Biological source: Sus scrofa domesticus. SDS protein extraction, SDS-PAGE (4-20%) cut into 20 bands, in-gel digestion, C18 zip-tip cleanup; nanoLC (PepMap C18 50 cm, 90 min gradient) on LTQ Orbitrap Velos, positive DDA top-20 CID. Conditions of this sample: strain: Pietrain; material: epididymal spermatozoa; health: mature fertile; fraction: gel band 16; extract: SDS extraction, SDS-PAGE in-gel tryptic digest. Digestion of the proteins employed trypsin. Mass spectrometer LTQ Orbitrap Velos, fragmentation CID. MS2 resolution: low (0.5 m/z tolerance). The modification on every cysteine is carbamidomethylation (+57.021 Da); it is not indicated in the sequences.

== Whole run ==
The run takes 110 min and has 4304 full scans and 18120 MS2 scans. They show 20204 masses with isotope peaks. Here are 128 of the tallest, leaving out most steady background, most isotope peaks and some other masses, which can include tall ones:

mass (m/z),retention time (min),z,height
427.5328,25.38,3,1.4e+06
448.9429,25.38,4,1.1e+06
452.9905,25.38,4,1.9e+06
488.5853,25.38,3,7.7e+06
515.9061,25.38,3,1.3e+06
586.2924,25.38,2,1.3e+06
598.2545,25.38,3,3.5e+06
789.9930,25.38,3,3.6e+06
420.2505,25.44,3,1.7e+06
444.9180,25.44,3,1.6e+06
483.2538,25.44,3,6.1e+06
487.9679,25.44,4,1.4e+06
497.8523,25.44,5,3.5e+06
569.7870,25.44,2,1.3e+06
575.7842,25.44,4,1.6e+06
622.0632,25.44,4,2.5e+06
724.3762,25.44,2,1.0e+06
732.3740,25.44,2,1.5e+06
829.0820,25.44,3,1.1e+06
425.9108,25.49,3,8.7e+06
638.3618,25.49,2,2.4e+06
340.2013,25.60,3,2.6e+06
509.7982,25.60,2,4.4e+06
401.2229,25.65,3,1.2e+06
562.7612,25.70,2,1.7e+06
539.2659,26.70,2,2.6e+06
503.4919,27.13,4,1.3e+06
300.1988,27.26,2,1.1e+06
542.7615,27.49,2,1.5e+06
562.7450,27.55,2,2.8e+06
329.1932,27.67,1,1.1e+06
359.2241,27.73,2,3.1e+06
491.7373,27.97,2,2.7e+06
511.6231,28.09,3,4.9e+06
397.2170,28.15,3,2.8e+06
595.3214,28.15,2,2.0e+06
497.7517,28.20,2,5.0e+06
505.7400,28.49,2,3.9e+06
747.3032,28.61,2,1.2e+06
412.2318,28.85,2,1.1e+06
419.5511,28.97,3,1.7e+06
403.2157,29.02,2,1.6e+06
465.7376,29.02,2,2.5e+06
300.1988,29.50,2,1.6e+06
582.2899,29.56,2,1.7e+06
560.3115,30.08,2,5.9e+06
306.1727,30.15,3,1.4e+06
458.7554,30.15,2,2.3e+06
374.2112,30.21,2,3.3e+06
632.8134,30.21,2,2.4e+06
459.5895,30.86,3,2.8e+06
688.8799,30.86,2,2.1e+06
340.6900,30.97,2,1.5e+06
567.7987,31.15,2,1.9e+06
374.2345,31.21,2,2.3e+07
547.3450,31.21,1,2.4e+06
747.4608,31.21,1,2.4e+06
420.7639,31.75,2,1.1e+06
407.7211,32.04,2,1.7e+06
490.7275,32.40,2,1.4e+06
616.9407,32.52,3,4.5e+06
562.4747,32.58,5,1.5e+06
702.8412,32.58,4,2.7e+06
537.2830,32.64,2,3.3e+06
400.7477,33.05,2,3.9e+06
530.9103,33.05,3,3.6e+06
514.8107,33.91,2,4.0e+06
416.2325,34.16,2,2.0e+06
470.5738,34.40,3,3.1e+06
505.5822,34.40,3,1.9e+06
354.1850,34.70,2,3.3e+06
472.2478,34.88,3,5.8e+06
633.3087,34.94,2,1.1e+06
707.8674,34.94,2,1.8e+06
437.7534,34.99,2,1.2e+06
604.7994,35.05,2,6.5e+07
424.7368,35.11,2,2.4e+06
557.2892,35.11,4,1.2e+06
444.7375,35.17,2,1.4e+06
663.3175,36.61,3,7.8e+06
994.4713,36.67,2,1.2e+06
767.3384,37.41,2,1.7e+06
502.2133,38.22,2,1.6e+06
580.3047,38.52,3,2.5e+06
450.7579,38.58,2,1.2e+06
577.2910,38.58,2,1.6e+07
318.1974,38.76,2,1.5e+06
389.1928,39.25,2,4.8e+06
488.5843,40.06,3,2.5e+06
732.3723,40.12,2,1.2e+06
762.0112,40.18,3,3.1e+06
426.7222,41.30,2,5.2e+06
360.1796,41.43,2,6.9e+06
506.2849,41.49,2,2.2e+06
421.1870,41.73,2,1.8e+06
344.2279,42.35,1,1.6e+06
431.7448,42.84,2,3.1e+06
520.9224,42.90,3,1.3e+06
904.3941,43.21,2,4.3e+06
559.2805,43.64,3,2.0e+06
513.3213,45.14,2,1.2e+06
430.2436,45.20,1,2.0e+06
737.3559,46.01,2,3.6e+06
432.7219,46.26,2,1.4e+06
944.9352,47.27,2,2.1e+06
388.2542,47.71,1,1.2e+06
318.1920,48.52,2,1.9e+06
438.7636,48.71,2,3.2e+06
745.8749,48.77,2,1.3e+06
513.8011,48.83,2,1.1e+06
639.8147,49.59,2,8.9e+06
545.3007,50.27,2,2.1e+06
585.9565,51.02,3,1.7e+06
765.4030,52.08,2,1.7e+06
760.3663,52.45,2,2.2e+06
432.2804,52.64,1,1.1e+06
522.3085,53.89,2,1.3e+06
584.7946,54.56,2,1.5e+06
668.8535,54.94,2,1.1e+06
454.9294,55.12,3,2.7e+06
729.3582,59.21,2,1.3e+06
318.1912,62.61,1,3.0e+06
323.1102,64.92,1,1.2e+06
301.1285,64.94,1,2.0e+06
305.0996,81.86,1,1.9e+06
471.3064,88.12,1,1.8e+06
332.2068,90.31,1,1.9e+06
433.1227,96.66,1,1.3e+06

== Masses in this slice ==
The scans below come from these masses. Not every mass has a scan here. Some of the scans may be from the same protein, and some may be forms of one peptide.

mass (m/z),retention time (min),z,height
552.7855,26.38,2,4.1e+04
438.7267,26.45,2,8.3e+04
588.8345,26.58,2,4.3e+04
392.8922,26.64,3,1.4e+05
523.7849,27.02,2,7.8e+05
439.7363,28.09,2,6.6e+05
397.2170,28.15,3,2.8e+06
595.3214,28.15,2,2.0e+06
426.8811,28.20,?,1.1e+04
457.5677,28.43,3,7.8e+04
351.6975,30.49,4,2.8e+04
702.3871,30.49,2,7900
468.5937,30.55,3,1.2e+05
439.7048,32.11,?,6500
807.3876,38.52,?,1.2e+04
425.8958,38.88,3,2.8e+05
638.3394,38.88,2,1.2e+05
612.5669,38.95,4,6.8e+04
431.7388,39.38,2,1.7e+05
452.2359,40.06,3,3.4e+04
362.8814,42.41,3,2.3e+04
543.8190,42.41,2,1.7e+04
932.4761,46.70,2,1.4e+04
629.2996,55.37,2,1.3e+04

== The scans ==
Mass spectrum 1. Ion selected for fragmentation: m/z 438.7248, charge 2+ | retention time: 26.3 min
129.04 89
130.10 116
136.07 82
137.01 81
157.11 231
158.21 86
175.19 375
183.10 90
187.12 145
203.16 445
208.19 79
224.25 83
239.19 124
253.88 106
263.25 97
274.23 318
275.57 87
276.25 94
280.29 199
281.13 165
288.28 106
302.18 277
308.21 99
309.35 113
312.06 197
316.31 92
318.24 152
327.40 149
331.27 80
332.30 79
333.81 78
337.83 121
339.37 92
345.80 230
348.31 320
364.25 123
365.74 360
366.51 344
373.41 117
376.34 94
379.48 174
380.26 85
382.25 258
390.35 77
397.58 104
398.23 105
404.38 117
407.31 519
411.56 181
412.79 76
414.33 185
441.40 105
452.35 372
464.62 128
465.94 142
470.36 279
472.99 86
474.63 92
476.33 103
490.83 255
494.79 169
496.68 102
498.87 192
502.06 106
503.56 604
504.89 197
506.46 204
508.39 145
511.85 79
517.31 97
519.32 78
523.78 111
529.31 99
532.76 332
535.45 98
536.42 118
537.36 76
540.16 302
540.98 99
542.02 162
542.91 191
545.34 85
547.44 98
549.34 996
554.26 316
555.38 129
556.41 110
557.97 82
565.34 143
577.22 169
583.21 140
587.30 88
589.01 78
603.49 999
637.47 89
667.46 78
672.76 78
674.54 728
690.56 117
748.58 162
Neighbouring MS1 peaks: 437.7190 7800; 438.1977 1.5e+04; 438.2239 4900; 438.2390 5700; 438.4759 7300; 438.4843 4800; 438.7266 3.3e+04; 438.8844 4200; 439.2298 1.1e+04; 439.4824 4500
Top candidate: SDAPVPYK [0.75] / something unlisted [0.25]
Peaks accounted for:
  175.19 a2
  203.16 b2
  274.23 b3
  390.35 y3-NH3
  407.31 y3
  452.35 b5-H2O
  470.36 b5
  506.46 y4
  549.34 b6-H2O
  603.49 y5
  674.54 y6

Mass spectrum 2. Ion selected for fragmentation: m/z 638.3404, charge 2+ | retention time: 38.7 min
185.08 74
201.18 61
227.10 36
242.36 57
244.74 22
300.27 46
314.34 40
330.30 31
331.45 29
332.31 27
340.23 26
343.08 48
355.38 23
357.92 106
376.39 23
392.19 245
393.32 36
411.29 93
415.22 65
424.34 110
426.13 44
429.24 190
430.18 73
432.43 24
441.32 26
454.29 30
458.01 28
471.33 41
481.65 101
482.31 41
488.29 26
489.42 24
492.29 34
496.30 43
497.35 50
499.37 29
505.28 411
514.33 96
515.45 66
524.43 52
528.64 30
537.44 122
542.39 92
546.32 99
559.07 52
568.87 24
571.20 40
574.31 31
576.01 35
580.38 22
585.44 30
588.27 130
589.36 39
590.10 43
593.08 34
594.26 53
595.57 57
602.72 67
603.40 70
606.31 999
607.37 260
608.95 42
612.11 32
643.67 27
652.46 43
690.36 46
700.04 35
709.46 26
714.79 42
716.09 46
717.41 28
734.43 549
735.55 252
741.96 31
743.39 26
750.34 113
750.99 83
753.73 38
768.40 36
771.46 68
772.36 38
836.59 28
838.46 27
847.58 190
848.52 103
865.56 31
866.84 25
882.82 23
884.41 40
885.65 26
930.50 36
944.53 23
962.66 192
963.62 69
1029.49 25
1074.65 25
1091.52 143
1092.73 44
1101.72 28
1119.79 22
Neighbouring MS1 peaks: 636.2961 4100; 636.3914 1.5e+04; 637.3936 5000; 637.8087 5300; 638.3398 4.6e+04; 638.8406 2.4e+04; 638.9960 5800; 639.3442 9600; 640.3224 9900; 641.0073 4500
Top candidate: ALEDLKTLGCR [0.99]
Peaks accounted for:
  185.08 b2
  392.19 y3
  393.32 y3 13C
  411.29 b4-H2O
  424.34 y7++
  429.24 b4
  430.18 b4 13C
  481.65 y8++
  488.29 y4-NH3
  505.28 y4
  514.33 a5
  537.44 y9-H2O++
  542.39 b5
  546.32 y9++
  588.27 y5-H2O
  606.31 y5
  607.37 y5 13C
  652.46 b6-H2O
  717.41 y6-NH3
  734.43 y6
  735.55 y6 13C
  771.46 b7
  772.36 b7 13C
  847.58 y7
  848.52 y7 13C
  944.53 y8-H2O
  962.66 y8
  963.62 y8 13C
  1091.52 y9

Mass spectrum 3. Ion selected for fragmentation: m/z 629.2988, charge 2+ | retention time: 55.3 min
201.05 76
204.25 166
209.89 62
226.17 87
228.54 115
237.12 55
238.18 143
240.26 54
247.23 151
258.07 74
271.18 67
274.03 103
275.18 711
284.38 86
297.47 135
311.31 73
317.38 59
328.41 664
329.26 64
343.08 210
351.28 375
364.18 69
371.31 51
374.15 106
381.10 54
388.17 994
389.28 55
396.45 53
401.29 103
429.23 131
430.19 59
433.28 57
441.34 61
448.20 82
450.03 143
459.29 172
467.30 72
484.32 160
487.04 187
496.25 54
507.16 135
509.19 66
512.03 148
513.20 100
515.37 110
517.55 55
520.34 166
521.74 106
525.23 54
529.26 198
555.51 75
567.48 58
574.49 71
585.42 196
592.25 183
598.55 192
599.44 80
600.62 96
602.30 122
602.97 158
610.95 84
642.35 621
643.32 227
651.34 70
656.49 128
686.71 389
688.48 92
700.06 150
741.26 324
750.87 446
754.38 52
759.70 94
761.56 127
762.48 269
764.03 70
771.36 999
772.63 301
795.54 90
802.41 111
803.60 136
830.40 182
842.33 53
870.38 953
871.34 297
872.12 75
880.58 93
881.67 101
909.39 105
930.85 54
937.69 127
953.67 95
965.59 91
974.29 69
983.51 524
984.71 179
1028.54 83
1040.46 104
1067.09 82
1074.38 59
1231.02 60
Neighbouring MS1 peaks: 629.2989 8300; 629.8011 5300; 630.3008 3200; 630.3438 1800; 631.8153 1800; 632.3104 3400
Top candidate: NCIVEGSFFGK [0.99]
Peaks accounted for:
  204.25 y2
  247.23 a2
  258.07 b2-NH3
  275.18 b2
  351.28 y3
  371.31 b3-NH3
  388.17 b3
  389.28 b3 13C
  459.29 a4
  585.42 y5
  642.35 y6
  643.32 y6 13C
  754.38 y7-NH3
  771.36 y7
  870.38 y8
  871.34 y8 13C
  983.51 y9
  984.71 y9 13C

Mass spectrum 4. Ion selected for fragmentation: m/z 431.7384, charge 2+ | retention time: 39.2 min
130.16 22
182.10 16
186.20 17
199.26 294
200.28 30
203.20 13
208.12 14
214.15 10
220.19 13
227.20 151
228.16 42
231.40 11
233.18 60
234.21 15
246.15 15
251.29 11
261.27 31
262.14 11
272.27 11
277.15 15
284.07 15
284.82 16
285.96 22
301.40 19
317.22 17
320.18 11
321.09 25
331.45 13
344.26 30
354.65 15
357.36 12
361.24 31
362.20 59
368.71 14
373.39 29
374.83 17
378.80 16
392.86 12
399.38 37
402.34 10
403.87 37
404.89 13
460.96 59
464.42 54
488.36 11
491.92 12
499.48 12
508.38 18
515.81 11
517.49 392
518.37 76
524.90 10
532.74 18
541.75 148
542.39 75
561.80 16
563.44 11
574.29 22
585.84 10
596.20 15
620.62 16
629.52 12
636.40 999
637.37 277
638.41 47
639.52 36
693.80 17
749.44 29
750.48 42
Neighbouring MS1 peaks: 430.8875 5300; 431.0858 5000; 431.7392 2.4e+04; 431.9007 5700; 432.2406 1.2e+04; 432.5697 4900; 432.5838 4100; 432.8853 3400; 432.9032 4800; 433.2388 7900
Top candidate: LLGDVMSK [0.90]
Peaks accounted for:
  130.16 y1-NH3
  199.26 a2
  227.20 b2
  399.38 b4
  464.42 y4
  636.40 y6
  637.37 y6 13C
  749.44 y7

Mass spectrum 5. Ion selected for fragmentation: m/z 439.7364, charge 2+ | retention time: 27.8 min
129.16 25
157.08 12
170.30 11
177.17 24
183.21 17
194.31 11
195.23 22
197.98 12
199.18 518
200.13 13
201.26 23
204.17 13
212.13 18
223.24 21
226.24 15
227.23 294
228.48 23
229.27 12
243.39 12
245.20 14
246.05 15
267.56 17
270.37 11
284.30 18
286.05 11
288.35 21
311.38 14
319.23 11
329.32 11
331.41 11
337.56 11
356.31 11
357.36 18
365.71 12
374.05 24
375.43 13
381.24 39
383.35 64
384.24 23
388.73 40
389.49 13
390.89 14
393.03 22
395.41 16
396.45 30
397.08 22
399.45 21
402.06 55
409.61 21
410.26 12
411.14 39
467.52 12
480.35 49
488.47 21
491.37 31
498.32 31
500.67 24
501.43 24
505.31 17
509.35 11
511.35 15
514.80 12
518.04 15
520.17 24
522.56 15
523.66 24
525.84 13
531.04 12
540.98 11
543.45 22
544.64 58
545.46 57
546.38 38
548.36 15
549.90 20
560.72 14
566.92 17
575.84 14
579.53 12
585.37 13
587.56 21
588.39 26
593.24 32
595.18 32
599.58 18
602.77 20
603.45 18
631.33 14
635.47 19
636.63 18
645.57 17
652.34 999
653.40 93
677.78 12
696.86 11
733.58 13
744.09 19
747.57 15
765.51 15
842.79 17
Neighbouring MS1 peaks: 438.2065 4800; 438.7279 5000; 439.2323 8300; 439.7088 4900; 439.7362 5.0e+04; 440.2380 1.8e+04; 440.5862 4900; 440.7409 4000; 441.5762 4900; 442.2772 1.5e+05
Top candidate: LLGDVM[Oxidation]SK [0.99]
Peaks accounted for:
  129.16 y1-H2O
  199.18 a2
  227.23 b2
  383.35 y7++
  498.32 b5
  652.34 y6
  653.40 y6 13C

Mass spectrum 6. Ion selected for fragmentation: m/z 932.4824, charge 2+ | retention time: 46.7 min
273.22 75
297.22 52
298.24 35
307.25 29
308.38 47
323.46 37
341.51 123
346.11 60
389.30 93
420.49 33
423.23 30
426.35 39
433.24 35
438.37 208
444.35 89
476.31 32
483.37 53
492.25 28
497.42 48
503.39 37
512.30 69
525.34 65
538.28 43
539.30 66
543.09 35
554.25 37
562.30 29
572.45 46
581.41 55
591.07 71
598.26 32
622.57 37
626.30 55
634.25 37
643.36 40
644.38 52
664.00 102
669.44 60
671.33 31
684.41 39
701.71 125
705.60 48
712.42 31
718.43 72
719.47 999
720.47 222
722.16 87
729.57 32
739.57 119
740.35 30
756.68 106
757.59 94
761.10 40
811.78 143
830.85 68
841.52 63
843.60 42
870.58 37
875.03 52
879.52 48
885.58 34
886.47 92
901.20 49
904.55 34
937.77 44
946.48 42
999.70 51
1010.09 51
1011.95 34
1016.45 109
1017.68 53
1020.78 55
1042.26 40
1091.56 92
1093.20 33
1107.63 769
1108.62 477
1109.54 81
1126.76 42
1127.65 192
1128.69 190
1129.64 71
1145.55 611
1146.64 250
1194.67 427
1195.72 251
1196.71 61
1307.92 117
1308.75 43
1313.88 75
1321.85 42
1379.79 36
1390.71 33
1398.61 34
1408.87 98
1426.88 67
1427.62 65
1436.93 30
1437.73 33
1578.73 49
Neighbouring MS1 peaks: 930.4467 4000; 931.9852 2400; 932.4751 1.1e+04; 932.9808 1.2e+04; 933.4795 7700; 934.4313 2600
Top candidate: IQGQELSPYQ[Deamidated]PPSPPPK [0.80] / something unlisted [0.20]
Peaks accounted for:
  341.51 y3
  438.37 y4
  525.34 y5
  538.28 b5-H2O
  539.30 b5-NH3
  622.57 y6
  669.44 b6
  719.47 y7
  720.47 y7 13C
  739.57 b7-NH3
  756.68 b7
  999.70 b9-NH3
  1016.45 b9
  1091.56 y10-NH3
  1108.62 y10
  1109.54 y10 13C
  1127.65 b10-H2O
  1145.55 b10
  1146.64 b10 13C
  1321.85 b12-H2O
  1408.87 b13-H2O
  1426.88 b13
  1437.73 y13

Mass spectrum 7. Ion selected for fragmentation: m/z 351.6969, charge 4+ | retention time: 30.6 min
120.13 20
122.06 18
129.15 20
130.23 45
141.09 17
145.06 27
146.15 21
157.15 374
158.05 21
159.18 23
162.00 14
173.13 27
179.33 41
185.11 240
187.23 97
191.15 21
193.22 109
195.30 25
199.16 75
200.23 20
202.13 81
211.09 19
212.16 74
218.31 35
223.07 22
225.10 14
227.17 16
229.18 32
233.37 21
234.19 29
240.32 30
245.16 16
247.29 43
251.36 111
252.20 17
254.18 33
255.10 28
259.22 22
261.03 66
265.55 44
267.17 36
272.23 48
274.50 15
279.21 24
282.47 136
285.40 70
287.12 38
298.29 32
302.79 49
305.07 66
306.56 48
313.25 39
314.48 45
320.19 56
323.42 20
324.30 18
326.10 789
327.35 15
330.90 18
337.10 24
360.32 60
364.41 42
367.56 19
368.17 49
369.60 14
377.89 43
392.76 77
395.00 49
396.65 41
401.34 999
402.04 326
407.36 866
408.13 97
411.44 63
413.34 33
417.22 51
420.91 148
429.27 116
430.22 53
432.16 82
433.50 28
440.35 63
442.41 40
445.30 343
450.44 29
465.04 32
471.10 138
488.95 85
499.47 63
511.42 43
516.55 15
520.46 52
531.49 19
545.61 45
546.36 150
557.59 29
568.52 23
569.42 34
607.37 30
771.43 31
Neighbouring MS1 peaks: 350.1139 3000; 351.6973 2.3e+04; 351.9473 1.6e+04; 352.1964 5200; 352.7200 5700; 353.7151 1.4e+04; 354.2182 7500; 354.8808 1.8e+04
Compared with scan 2, this peptide measures about 128.09 Da heavier. Recurring here: that scan's b2, b4 and b7.
Top candidate: ALEDLKTLGCRK [0.98]
Peaks accounted for:
  157.15 a2
  185.11 b2
  326.10 y8+++
  407.36 y10+++
  429.27 b4
  432.16 y7++
  445.30 y3-H2O or y11+++
  471.10 b9++
  771.43 b7

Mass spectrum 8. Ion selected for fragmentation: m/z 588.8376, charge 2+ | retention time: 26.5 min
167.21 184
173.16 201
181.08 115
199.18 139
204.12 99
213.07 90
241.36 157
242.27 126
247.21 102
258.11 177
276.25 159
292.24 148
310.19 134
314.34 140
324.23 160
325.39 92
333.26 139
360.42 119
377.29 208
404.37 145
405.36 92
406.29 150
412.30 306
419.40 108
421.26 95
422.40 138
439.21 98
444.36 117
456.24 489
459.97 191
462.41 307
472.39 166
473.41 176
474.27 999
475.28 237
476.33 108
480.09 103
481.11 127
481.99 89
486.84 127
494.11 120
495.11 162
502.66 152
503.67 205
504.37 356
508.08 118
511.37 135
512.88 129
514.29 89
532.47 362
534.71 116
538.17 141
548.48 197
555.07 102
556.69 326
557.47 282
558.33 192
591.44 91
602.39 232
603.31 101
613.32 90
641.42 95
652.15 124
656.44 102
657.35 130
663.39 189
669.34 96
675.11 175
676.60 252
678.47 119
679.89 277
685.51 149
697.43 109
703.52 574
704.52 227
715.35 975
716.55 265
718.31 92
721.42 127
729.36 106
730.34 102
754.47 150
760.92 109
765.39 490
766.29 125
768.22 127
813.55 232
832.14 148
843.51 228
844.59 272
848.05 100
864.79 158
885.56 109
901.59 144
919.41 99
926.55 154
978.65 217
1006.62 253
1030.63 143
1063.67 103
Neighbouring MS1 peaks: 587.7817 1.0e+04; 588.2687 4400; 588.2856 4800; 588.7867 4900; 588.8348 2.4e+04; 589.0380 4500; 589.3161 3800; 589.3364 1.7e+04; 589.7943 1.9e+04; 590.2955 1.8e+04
Top candidate: LGYKLQPTEK [0.99]
Peaks accounted for:
  276.25 y2
  377.29 y3
  444.36 b4-H2O
  462.41 b4
  474.27 y4
  475.28 y4 13C
  532.47 y9++
  602.39 y5
  603.31 y5 13C
  685.51 b6-H2O
  697.43 y6-H2O
  703.52 b6
  704.52 b6 13C
  715.35 y6
  716.55 y6 13C
  843.51 y7
  901.59 b8
  1006.62 y8
  1030.63 b9
  1063.67 y9

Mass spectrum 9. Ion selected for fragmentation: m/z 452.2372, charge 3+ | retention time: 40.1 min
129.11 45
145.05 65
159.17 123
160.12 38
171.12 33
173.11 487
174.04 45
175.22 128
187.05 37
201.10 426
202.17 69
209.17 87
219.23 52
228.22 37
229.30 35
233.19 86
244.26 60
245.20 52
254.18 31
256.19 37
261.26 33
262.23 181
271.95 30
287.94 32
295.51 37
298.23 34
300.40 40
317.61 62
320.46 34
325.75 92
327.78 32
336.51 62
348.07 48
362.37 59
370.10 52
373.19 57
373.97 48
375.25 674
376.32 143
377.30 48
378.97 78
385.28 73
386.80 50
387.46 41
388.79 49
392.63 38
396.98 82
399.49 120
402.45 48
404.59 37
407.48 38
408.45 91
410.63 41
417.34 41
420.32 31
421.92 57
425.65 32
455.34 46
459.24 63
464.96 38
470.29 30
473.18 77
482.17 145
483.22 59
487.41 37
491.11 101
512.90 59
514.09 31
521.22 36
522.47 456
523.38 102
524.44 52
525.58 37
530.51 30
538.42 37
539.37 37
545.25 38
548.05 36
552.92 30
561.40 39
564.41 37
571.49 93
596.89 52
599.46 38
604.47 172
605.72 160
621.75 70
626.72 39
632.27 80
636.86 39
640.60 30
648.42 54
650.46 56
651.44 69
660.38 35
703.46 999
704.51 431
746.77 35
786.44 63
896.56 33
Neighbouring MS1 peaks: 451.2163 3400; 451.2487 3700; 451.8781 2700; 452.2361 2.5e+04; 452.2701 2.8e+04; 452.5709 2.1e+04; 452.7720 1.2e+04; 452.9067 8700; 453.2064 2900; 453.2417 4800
Top candidate: GSWKMDKFLSR [0.99]
Peaks accounted for:
  145.05 b2
  159.17 imm(W)
  175.22 y1
  262.23 y2
  325.75 y5++
  375.25 y3
  376.32 y3 13C
  408.45 b7-H2O++
  459.24 b4
  482.17 b8-H2O++ or b8-NH3++
  491.11 b8++
  522.47 y4
  523.38 y4 13C
  605.72 y9++
  650.46 y5
  896.56 y7

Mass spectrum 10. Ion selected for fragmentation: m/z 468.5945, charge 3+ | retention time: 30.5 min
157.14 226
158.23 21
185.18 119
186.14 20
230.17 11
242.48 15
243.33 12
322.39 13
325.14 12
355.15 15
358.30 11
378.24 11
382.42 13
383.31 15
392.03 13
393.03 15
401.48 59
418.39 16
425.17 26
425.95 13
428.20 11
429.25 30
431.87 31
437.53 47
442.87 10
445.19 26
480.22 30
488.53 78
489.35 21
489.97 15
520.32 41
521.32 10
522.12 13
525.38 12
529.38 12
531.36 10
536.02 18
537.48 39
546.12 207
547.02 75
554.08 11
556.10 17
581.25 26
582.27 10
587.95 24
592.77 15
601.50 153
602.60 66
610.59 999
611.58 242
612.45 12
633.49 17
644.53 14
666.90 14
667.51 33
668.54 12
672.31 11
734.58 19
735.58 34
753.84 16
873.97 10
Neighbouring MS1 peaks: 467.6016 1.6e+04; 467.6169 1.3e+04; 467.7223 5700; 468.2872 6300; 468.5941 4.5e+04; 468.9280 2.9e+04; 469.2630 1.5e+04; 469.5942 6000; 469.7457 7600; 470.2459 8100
The same neutral mass as scan 7, in a different charge state and at about the same time. The peaks in common include scan 7's b2, b4 and y7++.
Top candidate: ALEDLKTLGCRK [0.99]
Peaks accounted for:
  157.14 a2
  185.18 b2
  429.25 b4
  431.87 y7++
  488.53 y8++
  520.32 y4
  521.32 y4 13C
  546.12 y9++
  601.50 y10-H2O++
  610.59 y10++

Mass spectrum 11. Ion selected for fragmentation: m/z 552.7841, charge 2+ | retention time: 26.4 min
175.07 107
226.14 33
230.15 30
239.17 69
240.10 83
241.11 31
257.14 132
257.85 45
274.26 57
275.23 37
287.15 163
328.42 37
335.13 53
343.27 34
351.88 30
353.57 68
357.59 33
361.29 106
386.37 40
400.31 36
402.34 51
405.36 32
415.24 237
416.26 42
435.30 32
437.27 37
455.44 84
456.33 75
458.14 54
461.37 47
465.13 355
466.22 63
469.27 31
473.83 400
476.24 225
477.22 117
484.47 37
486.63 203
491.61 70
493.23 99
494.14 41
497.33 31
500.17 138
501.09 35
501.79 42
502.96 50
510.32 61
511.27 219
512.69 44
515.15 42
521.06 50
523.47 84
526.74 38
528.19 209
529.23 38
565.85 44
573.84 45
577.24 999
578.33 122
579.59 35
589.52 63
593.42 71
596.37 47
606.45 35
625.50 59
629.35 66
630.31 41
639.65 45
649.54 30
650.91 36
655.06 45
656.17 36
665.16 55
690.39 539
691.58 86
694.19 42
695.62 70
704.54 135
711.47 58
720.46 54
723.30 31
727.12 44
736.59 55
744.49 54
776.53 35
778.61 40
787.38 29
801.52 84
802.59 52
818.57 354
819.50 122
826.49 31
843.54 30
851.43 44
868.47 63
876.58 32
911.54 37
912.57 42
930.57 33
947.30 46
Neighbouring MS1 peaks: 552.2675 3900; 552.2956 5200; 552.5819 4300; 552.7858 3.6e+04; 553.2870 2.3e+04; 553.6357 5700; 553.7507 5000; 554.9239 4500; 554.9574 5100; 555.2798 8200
Top candidate: SAQQITDSVR [0.99]
Peaks accounted for:
  175.07 y1
  257.14 y2-NH3
  274.26 y2
  287.15 b3
  361.29 y3
  415.24 b4
  416.26 b4 13C
  473.83 y8++
  476.24 y4
  510.32 b5-H2O
  511.27 b5-NH3
  528.19 b5
  529.23 b5 13C
  577.24 y5
  578.33 y5 13C
  629.35 b6
  690.39 y6
  691.58 y6 13C
  744.49 b7
  801.52 y7-NH3
  802.59 y7-NH3 13C
  818.57 y7
  819.50 y7 13C
  930.57 b9

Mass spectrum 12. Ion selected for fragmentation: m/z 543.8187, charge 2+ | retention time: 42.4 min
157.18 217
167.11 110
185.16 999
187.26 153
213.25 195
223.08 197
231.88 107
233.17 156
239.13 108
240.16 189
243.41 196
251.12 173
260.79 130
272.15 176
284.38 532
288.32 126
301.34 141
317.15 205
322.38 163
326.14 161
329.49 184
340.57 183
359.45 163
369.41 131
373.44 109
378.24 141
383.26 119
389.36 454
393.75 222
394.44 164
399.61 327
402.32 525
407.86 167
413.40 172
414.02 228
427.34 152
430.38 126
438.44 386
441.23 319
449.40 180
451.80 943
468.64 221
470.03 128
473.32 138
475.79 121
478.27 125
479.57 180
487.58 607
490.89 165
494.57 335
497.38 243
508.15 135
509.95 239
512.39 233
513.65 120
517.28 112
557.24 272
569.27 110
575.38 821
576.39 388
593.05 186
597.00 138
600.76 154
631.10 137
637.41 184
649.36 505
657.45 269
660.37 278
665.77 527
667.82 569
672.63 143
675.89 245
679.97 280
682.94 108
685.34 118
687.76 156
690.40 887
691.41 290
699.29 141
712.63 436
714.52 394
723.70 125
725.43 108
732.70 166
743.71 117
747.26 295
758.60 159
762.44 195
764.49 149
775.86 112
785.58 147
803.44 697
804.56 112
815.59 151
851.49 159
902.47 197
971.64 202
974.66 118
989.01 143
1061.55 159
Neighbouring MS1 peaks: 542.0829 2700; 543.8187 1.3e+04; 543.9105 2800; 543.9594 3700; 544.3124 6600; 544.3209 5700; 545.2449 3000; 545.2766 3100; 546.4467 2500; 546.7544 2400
Top candidate: LAVLDWNKK [0.99]
Peaks accounted for:
  157.18 a2
  167.11 b2-H2O
  185.16 b2
  284.38 b3
  288.32 y4++
  389.36 y3
  402.32 y6++
  451.80 y7++
  487.58 y8++
  512.39 b5
  575.38 y4
  576.39 y4 13C
  690.40 y5
  691.41 y5 13C
  803.44 y6
  804.56 y6 13C
  902.47 y7

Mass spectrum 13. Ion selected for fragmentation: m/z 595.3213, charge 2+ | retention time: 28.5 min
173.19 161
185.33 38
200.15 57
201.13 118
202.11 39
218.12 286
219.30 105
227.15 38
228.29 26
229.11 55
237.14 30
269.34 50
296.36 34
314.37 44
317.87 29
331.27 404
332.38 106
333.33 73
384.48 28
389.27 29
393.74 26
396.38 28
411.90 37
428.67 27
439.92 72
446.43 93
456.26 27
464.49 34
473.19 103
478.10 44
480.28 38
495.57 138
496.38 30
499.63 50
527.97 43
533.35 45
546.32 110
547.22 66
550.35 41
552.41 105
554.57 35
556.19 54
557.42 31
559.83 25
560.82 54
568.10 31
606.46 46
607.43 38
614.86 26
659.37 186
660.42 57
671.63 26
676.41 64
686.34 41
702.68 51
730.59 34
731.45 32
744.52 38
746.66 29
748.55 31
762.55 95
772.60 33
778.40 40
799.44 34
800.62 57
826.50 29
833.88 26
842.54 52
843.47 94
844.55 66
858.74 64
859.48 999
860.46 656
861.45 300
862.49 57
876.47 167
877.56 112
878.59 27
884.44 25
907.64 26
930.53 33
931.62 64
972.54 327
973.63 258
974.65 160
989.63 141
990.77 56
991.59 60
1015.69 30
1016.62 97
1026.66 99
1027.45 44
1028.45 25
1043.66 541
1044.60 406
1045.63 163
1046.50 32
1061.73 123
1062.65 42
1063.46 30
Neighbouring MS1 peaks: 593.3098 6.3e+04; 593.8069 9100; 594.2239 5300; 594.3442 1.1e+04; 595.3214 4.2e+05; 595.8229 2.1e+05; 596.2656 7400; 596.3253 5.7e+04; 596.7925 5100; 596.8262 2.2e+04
Top candidate: SLINRCDLAK [0.99]
Peaks accounted for:
  173.19 a2
  200.15 y2-H2O
  201.13 b2
  218.12 y2
  331.27 y3
  446.43 y4
  495.57 y8++
  762.55 y6
  859.48 b7
  860.46 b7 13C
  876.47 y7
  877.56 y7 13C
  972.54 b8
  973.63 b8 13C
  989.63 y8
  990.77 y8 13C
  1043.66 b9
  1044.60 b9 13C

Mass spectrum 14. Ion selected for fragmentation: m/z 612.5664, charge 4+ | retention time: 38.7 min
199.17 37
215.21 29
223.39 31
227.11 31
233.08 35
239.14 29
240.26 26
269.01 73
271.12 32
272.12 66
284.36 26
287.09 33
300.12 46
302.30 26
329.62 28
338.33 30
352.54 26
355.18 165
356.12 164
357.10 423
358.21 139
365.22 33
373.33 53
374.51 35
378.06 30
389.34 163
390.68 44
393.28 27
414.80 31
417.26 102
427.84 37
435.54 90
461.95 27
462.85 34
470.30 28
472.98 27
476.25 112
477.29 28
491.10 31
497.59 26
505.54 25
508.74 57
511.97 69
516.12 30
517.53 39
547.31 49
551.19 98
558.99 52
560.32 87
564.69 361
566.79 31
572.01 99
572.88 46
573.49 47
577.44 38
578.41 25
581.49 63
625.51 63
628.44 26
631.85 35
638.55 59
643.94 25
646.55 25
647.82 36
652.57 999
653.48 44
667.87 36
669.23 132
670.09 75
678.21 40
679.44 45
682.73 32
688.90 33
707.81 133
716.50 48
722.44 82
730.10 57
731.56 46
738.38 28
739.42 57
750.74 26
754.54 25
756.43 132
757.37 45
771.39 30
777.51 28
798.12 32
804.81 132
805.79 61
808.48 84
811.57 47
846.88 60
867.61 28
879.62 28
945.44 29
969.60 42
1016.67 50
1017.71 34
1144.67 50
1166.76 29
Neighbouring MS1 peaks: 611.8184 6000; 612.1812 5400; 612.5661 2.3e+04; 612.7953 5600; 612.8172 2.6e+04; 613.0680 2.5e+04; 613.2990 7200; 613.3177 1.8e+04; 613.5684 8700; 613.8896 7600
Top candidate: IQGQELSPYQPPSPPPKSGFHR [0.99]
Peaks accounted for:
  435.54 y12+++
  564.69 y15+++
  652.57 y12++
  669.23 b6
  670.09 b6 13C
  707.81 y13-H2O++ or y13-NH3++
  756.43 b7
  757.37 b7 13C
  1144.67 b10

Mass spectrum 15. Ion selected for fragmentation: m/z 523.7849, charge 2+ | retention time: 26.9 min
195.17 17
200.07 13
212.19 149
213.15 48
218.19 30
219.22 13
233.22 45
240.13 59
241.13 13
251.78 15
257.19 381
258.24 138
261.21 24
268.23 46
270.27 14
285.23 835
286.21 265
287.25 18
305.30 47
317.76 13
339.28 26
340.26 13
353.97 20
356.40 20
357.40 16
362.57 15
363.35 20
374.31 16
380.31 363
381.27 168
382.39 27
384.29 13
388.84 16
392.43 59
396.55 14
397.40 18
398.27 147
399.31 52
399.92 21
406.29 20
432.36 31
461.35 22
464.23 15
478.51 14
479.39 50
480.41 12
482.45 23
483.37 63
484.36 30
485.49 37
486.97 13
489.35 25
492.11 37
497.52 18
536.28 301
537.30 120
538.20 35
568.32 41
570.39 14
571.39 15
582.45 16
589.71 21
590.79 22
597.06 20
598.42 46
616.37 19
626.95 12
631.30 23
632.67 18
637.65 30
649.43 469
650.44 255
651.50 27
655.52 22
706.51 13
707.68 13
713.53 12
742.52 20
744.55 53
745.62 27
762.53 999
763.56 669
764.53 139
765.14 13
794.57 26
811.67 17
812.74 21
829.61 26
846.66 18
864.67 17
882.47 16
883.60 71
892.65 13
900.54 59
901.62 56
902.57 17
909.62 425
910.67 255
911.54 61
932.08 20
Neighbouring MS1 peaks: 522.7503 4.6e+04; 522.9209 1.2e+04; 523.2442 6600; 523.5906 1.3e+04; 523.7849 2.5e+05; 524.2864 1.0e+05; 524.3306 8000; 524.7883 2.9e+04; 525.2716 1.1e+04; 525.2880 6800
Top candidate: HFLLGSSSAK [0.99]
Peaks accounted for:
  218.19 y2
  257.19 a2
  285.23 b2
  305.30 y3
  380.31 b3-H2O
  392.43 y4
  398.27 b3
  399.31 b3 13C
  461.35 y5-H2O
  479.39 y5
  480.41 y5 13C
  483.37 a4
  536.28 y6
  537.30 y6 13C
  568.32 b5
  649.43 y7
  650.44 y7 13C
  655.52 b6
  742.52 b7
  744.55 y8-H2O
  745.62 y8-H2O 13C
  762.53 y8
  829.61 b8
  900.54 b9
  909.62 y9
  910.67 y9 13C

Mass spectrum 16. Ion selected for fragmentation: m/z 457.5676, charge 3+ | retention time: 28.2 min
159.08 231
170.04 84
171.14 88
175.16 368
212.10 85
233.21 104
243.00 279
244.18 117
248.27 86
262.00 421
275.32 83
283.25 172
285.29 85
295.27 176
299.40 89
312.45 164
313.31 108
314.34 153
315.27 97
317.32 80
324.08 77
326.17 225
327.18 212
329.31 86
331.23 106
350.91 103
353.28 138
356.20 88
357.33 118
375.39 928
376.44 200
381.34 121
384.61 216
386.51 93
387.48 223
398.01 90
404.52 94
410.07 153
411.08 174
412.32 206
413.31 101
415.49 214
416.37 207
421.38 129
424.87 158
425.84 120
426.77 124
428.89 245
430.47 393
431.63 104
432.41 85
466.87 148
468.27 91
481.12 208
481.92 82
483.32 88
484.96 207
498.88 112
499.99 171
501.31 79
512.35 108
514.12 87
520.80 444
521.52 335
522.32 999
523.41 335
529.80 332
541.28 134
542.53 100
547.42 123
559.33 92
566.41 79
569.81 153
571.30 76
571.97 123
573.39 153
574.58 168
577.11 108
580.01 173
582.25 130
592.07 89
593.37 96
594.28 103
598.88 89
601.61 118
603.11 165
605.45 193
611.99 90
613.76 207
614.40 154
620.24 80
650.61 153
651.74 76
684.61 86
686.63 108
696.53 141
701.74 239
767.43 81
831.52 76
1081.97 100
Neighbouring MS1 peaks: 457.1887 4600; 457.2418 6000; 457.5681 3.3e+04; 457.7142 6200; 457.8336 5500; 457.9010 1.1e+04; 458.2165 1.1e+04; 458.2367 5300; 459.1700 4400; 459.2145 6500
Compared with scan 9, the neutral mass is about 15.99 Da heavier. Recurring here: that scan's y1, y2, y3 and y4. Shifted by that mass, divided by the ion's charge: that scan's b8++ to 498.88, y9++ to 613.76.
Top candidate: GSWKM[Oxidation]DKFLSR [0.99]
Peaks accounted for:
  159.08 imm(W)
  175.16 y1
  262.00 y2
  331.23 b3
  375.39 y3
  376.44 y3 13C
  498.88 b8++
  520.80 y8++
  522.32 y4
  523.41 y4 13C
  598.88 b10++
  613.76 y9++
  831.52 b7-H2O

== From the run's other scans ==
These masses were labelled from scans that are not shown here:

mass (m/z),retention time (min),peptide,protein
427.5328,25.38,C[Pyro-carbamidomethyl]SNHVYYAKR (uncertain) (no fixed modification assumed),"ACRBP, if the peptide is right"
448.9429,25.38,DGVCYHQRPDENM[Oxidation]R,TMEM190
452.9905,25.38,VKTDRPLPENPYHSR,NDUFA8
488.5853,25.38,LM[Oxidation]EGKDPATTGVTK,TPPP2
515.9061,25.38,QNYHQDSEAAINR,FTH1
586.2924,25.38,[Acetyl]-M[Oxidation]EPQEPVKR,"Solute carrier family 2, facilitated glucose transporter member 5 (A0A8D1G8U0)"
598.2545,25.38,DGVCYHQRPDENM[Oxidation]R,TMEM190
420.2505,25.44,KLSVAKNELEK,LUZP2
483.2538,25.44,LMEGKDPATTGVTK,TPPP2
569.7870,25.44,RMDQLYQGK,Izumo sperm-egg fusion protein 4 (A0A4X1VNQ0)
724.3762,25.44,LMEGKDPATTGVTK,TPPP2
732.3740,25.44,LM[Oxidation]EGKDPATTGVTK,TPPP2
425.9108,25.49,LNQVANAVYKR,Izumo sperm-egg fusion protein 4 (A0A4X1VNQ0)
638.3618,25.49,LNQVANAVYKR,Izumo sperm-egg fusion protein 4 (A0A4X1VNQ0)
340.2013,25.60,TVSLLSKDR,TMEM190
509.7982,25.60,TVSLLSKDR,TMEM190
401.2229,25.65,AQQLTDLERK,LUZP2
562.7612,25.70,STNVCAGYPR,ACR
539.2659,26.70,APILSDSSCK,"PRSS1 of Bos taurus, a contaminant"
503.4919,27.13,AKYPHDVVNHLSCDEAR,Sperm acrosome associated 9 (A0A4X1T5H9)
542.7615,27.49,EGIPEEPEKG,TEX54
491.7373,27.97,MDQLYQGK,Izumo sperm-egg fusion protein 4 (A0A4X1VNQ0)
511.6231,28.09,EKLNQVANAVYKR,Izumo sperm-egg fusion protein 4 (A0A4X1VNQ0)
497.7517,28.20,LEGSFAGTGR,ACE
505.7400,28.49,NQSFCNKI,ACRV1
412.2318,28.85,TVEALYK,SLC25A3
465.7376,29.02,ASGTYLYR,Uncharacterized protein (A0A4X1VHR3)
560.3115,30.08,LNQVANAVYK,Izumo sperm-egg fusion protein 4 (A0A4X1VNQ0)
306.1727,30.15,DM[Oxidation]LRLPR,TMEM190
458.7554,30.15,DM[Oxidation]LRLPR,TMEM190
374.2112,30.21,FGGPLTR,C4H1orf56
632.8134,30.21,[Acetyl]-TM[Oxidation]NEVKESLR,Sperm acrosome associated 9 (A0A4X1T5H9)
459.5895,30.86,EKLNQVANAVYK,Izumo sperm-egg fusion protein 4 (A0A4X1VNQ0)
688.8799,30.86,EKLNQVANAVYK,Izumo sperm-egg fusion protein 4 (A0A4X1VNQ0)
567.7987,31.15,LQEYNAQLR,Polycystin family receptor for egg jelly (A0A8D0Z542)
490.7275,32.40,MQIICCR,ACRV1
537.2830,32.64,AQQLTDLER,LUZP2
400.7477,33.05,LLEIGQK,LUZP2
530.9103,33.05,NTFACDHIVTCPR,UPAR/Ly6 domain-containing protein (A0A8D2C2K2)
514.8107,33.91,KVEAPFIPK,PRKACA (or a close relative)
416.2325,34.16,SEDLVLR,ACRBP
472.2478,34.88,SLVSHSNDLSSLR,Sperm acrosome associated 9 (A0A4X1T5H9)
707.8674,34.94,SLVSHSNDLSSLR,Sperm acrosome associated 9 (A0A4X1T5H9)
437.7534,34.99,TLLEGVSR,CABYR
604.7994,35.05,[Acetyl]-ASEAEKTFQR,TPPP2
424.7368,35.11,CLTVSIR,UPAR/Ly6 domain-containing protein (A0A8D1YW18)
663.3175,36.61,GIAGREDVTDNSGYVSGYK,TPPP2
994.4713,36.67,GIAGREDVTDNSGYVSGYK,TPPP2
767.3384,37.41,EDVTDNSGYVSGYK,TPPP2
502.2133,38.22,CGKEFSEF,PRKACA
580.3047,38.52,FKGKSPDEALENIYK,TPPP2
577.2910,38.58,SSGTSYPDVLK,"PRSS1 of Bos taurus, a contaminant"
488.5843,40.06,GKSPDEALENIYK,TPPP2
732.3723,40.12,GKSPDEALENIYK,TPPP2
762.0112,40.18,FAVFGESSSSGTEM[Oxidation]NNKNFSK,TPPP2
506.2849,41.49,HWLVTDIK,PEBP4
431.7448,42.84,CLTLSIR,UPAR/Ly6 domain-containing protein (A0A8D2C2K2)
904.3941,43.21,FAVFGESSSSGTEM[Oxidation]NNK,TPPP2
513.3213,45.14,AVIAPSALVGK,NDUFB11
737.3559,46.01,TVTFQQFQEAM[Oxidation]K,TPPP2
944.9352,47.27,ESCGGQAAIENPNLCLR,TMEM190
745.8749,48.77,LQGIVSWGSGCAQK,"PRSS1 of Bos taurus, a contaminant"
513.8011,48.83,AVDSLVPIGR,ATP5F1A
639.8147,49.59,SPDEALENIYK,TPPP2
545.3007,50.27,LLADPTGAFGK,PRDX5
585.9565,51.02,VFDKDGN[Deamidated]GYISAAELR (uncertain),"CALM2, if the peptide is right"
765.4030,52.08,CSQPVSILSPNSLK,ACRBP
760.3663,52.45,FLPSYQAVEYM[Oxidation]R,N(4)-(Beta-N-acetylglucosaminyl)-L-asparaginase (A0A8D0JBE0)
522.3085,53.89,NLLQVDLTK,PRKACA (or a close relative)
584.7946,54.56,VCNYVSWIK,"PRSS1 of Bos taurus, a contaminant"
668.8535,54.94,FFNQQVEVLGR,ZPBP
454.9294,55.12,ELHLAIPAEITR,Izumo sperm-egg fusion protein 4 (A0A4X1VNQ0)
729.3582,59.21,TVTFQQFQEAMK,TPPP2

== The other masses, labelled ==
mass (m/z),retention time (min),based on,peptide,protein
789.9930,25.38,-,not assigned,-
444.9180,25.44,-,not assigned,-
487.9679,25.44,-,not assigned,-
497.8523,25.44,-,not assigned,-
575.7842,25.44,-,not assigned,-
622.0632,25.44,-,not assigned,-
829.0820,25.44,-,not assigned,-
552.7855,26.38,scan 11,SAQQITDSVR,"Protein SCO2 homolog, mitochondrial (A0A480JZJ6)"
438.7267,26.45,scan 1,SDAPVPYK (uncertain),"SYNGR4, if the peptide is right"
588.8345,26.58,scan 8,LGYKLQPTEK,IL4I1
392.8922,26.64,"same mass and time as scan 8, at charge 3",LGYKLQPTEK,IL4I1
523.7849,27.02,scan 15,HFLLGSSSAK,SYNGR4
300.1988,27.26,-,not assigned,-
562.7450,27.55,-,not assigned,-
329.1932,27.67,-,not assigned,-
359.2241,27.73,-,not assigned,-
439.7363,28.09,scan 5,LLGDVM[Oxidation]SK,IL4I1
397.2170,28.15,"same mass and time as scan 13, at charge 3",SLINRCDLAK,LYZL6
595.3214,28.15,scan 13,SLINRCDLAK,LYZL6
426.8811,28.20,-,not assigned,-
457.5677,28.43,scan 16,GSWKM[Oxidation]DKFLSR,PEBP4
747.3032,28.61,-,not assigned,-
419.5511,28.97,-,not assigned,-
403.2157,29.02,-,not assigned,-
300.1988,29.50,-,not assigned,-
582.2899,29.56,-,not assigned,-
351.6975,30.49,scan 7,ALEDLKTLGCRK,IL4I1
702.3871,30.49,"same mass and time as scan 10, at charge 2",ALEDLKTLGCRK,IL4I1
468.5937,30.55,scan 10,ALEDLKTLGCRK,IL4I1
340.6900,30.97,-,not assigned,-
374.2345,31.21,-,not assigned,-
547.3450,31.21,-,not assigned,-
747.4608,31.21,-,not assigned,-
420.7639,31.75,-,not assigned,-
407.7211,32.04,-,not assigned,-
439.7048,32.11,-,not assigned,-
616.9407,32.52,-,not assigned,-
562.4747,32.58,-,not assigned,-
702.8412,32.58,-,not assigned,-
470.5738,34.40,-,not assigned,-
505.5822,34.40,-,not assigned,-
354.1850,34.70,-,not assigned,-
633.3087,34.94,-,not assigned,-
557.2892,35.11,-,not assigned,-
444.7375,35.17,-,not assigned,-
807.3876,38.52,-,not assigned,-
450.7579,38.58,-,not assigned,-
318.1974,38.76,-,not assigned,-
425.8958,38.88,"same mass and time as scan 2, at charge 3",ALEDLKTLGCR,IL4I1
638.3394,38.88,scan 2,ALEDLKTLGCR,IL4I1
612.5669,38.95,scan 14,IQGQELSPYQPPSPPPKSGFHR,PEBP4
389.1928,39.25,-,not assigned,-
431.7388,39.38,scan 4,LLGDVMSK,IL4I1
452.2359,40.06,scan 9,GSWKMDKFLSR,PEBP4
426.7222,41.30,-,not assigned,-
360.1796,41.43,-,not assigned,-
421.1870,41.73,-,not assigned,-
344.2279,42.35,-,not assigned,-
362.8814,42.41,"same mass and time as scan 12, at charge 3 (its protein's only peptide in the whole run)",LAVLDWNKK,SAT2 (rests on one peptide)
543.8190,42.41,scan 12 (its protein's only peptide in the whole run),LAVLDWNKK,SAT2 (rests on one peptide)
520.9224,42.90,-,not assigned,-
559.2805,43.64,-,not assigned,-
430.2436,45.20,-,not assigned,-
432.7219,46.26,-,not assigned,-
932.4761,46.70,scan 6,IQGQELSPYQ[Deamidated]PPSPPPK (uncertain),"PEBP4, if the peptide is right"
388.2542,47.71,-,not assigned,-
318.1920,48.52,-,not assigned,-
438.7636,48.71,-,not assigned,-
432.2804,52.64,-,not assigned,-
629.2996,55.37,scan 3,NCIVEGSFFGK,ELSPBP1
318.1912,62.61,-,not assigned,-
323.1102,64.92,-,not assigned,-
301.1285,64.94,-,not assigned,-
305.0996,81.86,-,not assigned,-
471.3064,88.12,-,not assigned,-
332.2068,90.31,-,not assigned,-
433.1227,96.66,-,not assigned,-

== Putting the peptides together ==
- Scans 2, 4, 5, 7, 8 and 10: 4 peptides of Amine oxidase (IL4I1, A0A8D0TQD1). These scans cover residues 175-184, 199-210 and 237-244 of its 578 residues.
- Scans 9, 14 and 16: 2 peptides of Phosphatidylethanolamine binding protein 4 (PEBP4, A0A4X1VEI0). These scans cover residues 216-237 and 261-271 of its 310 residues. Scan 6 may belong here too.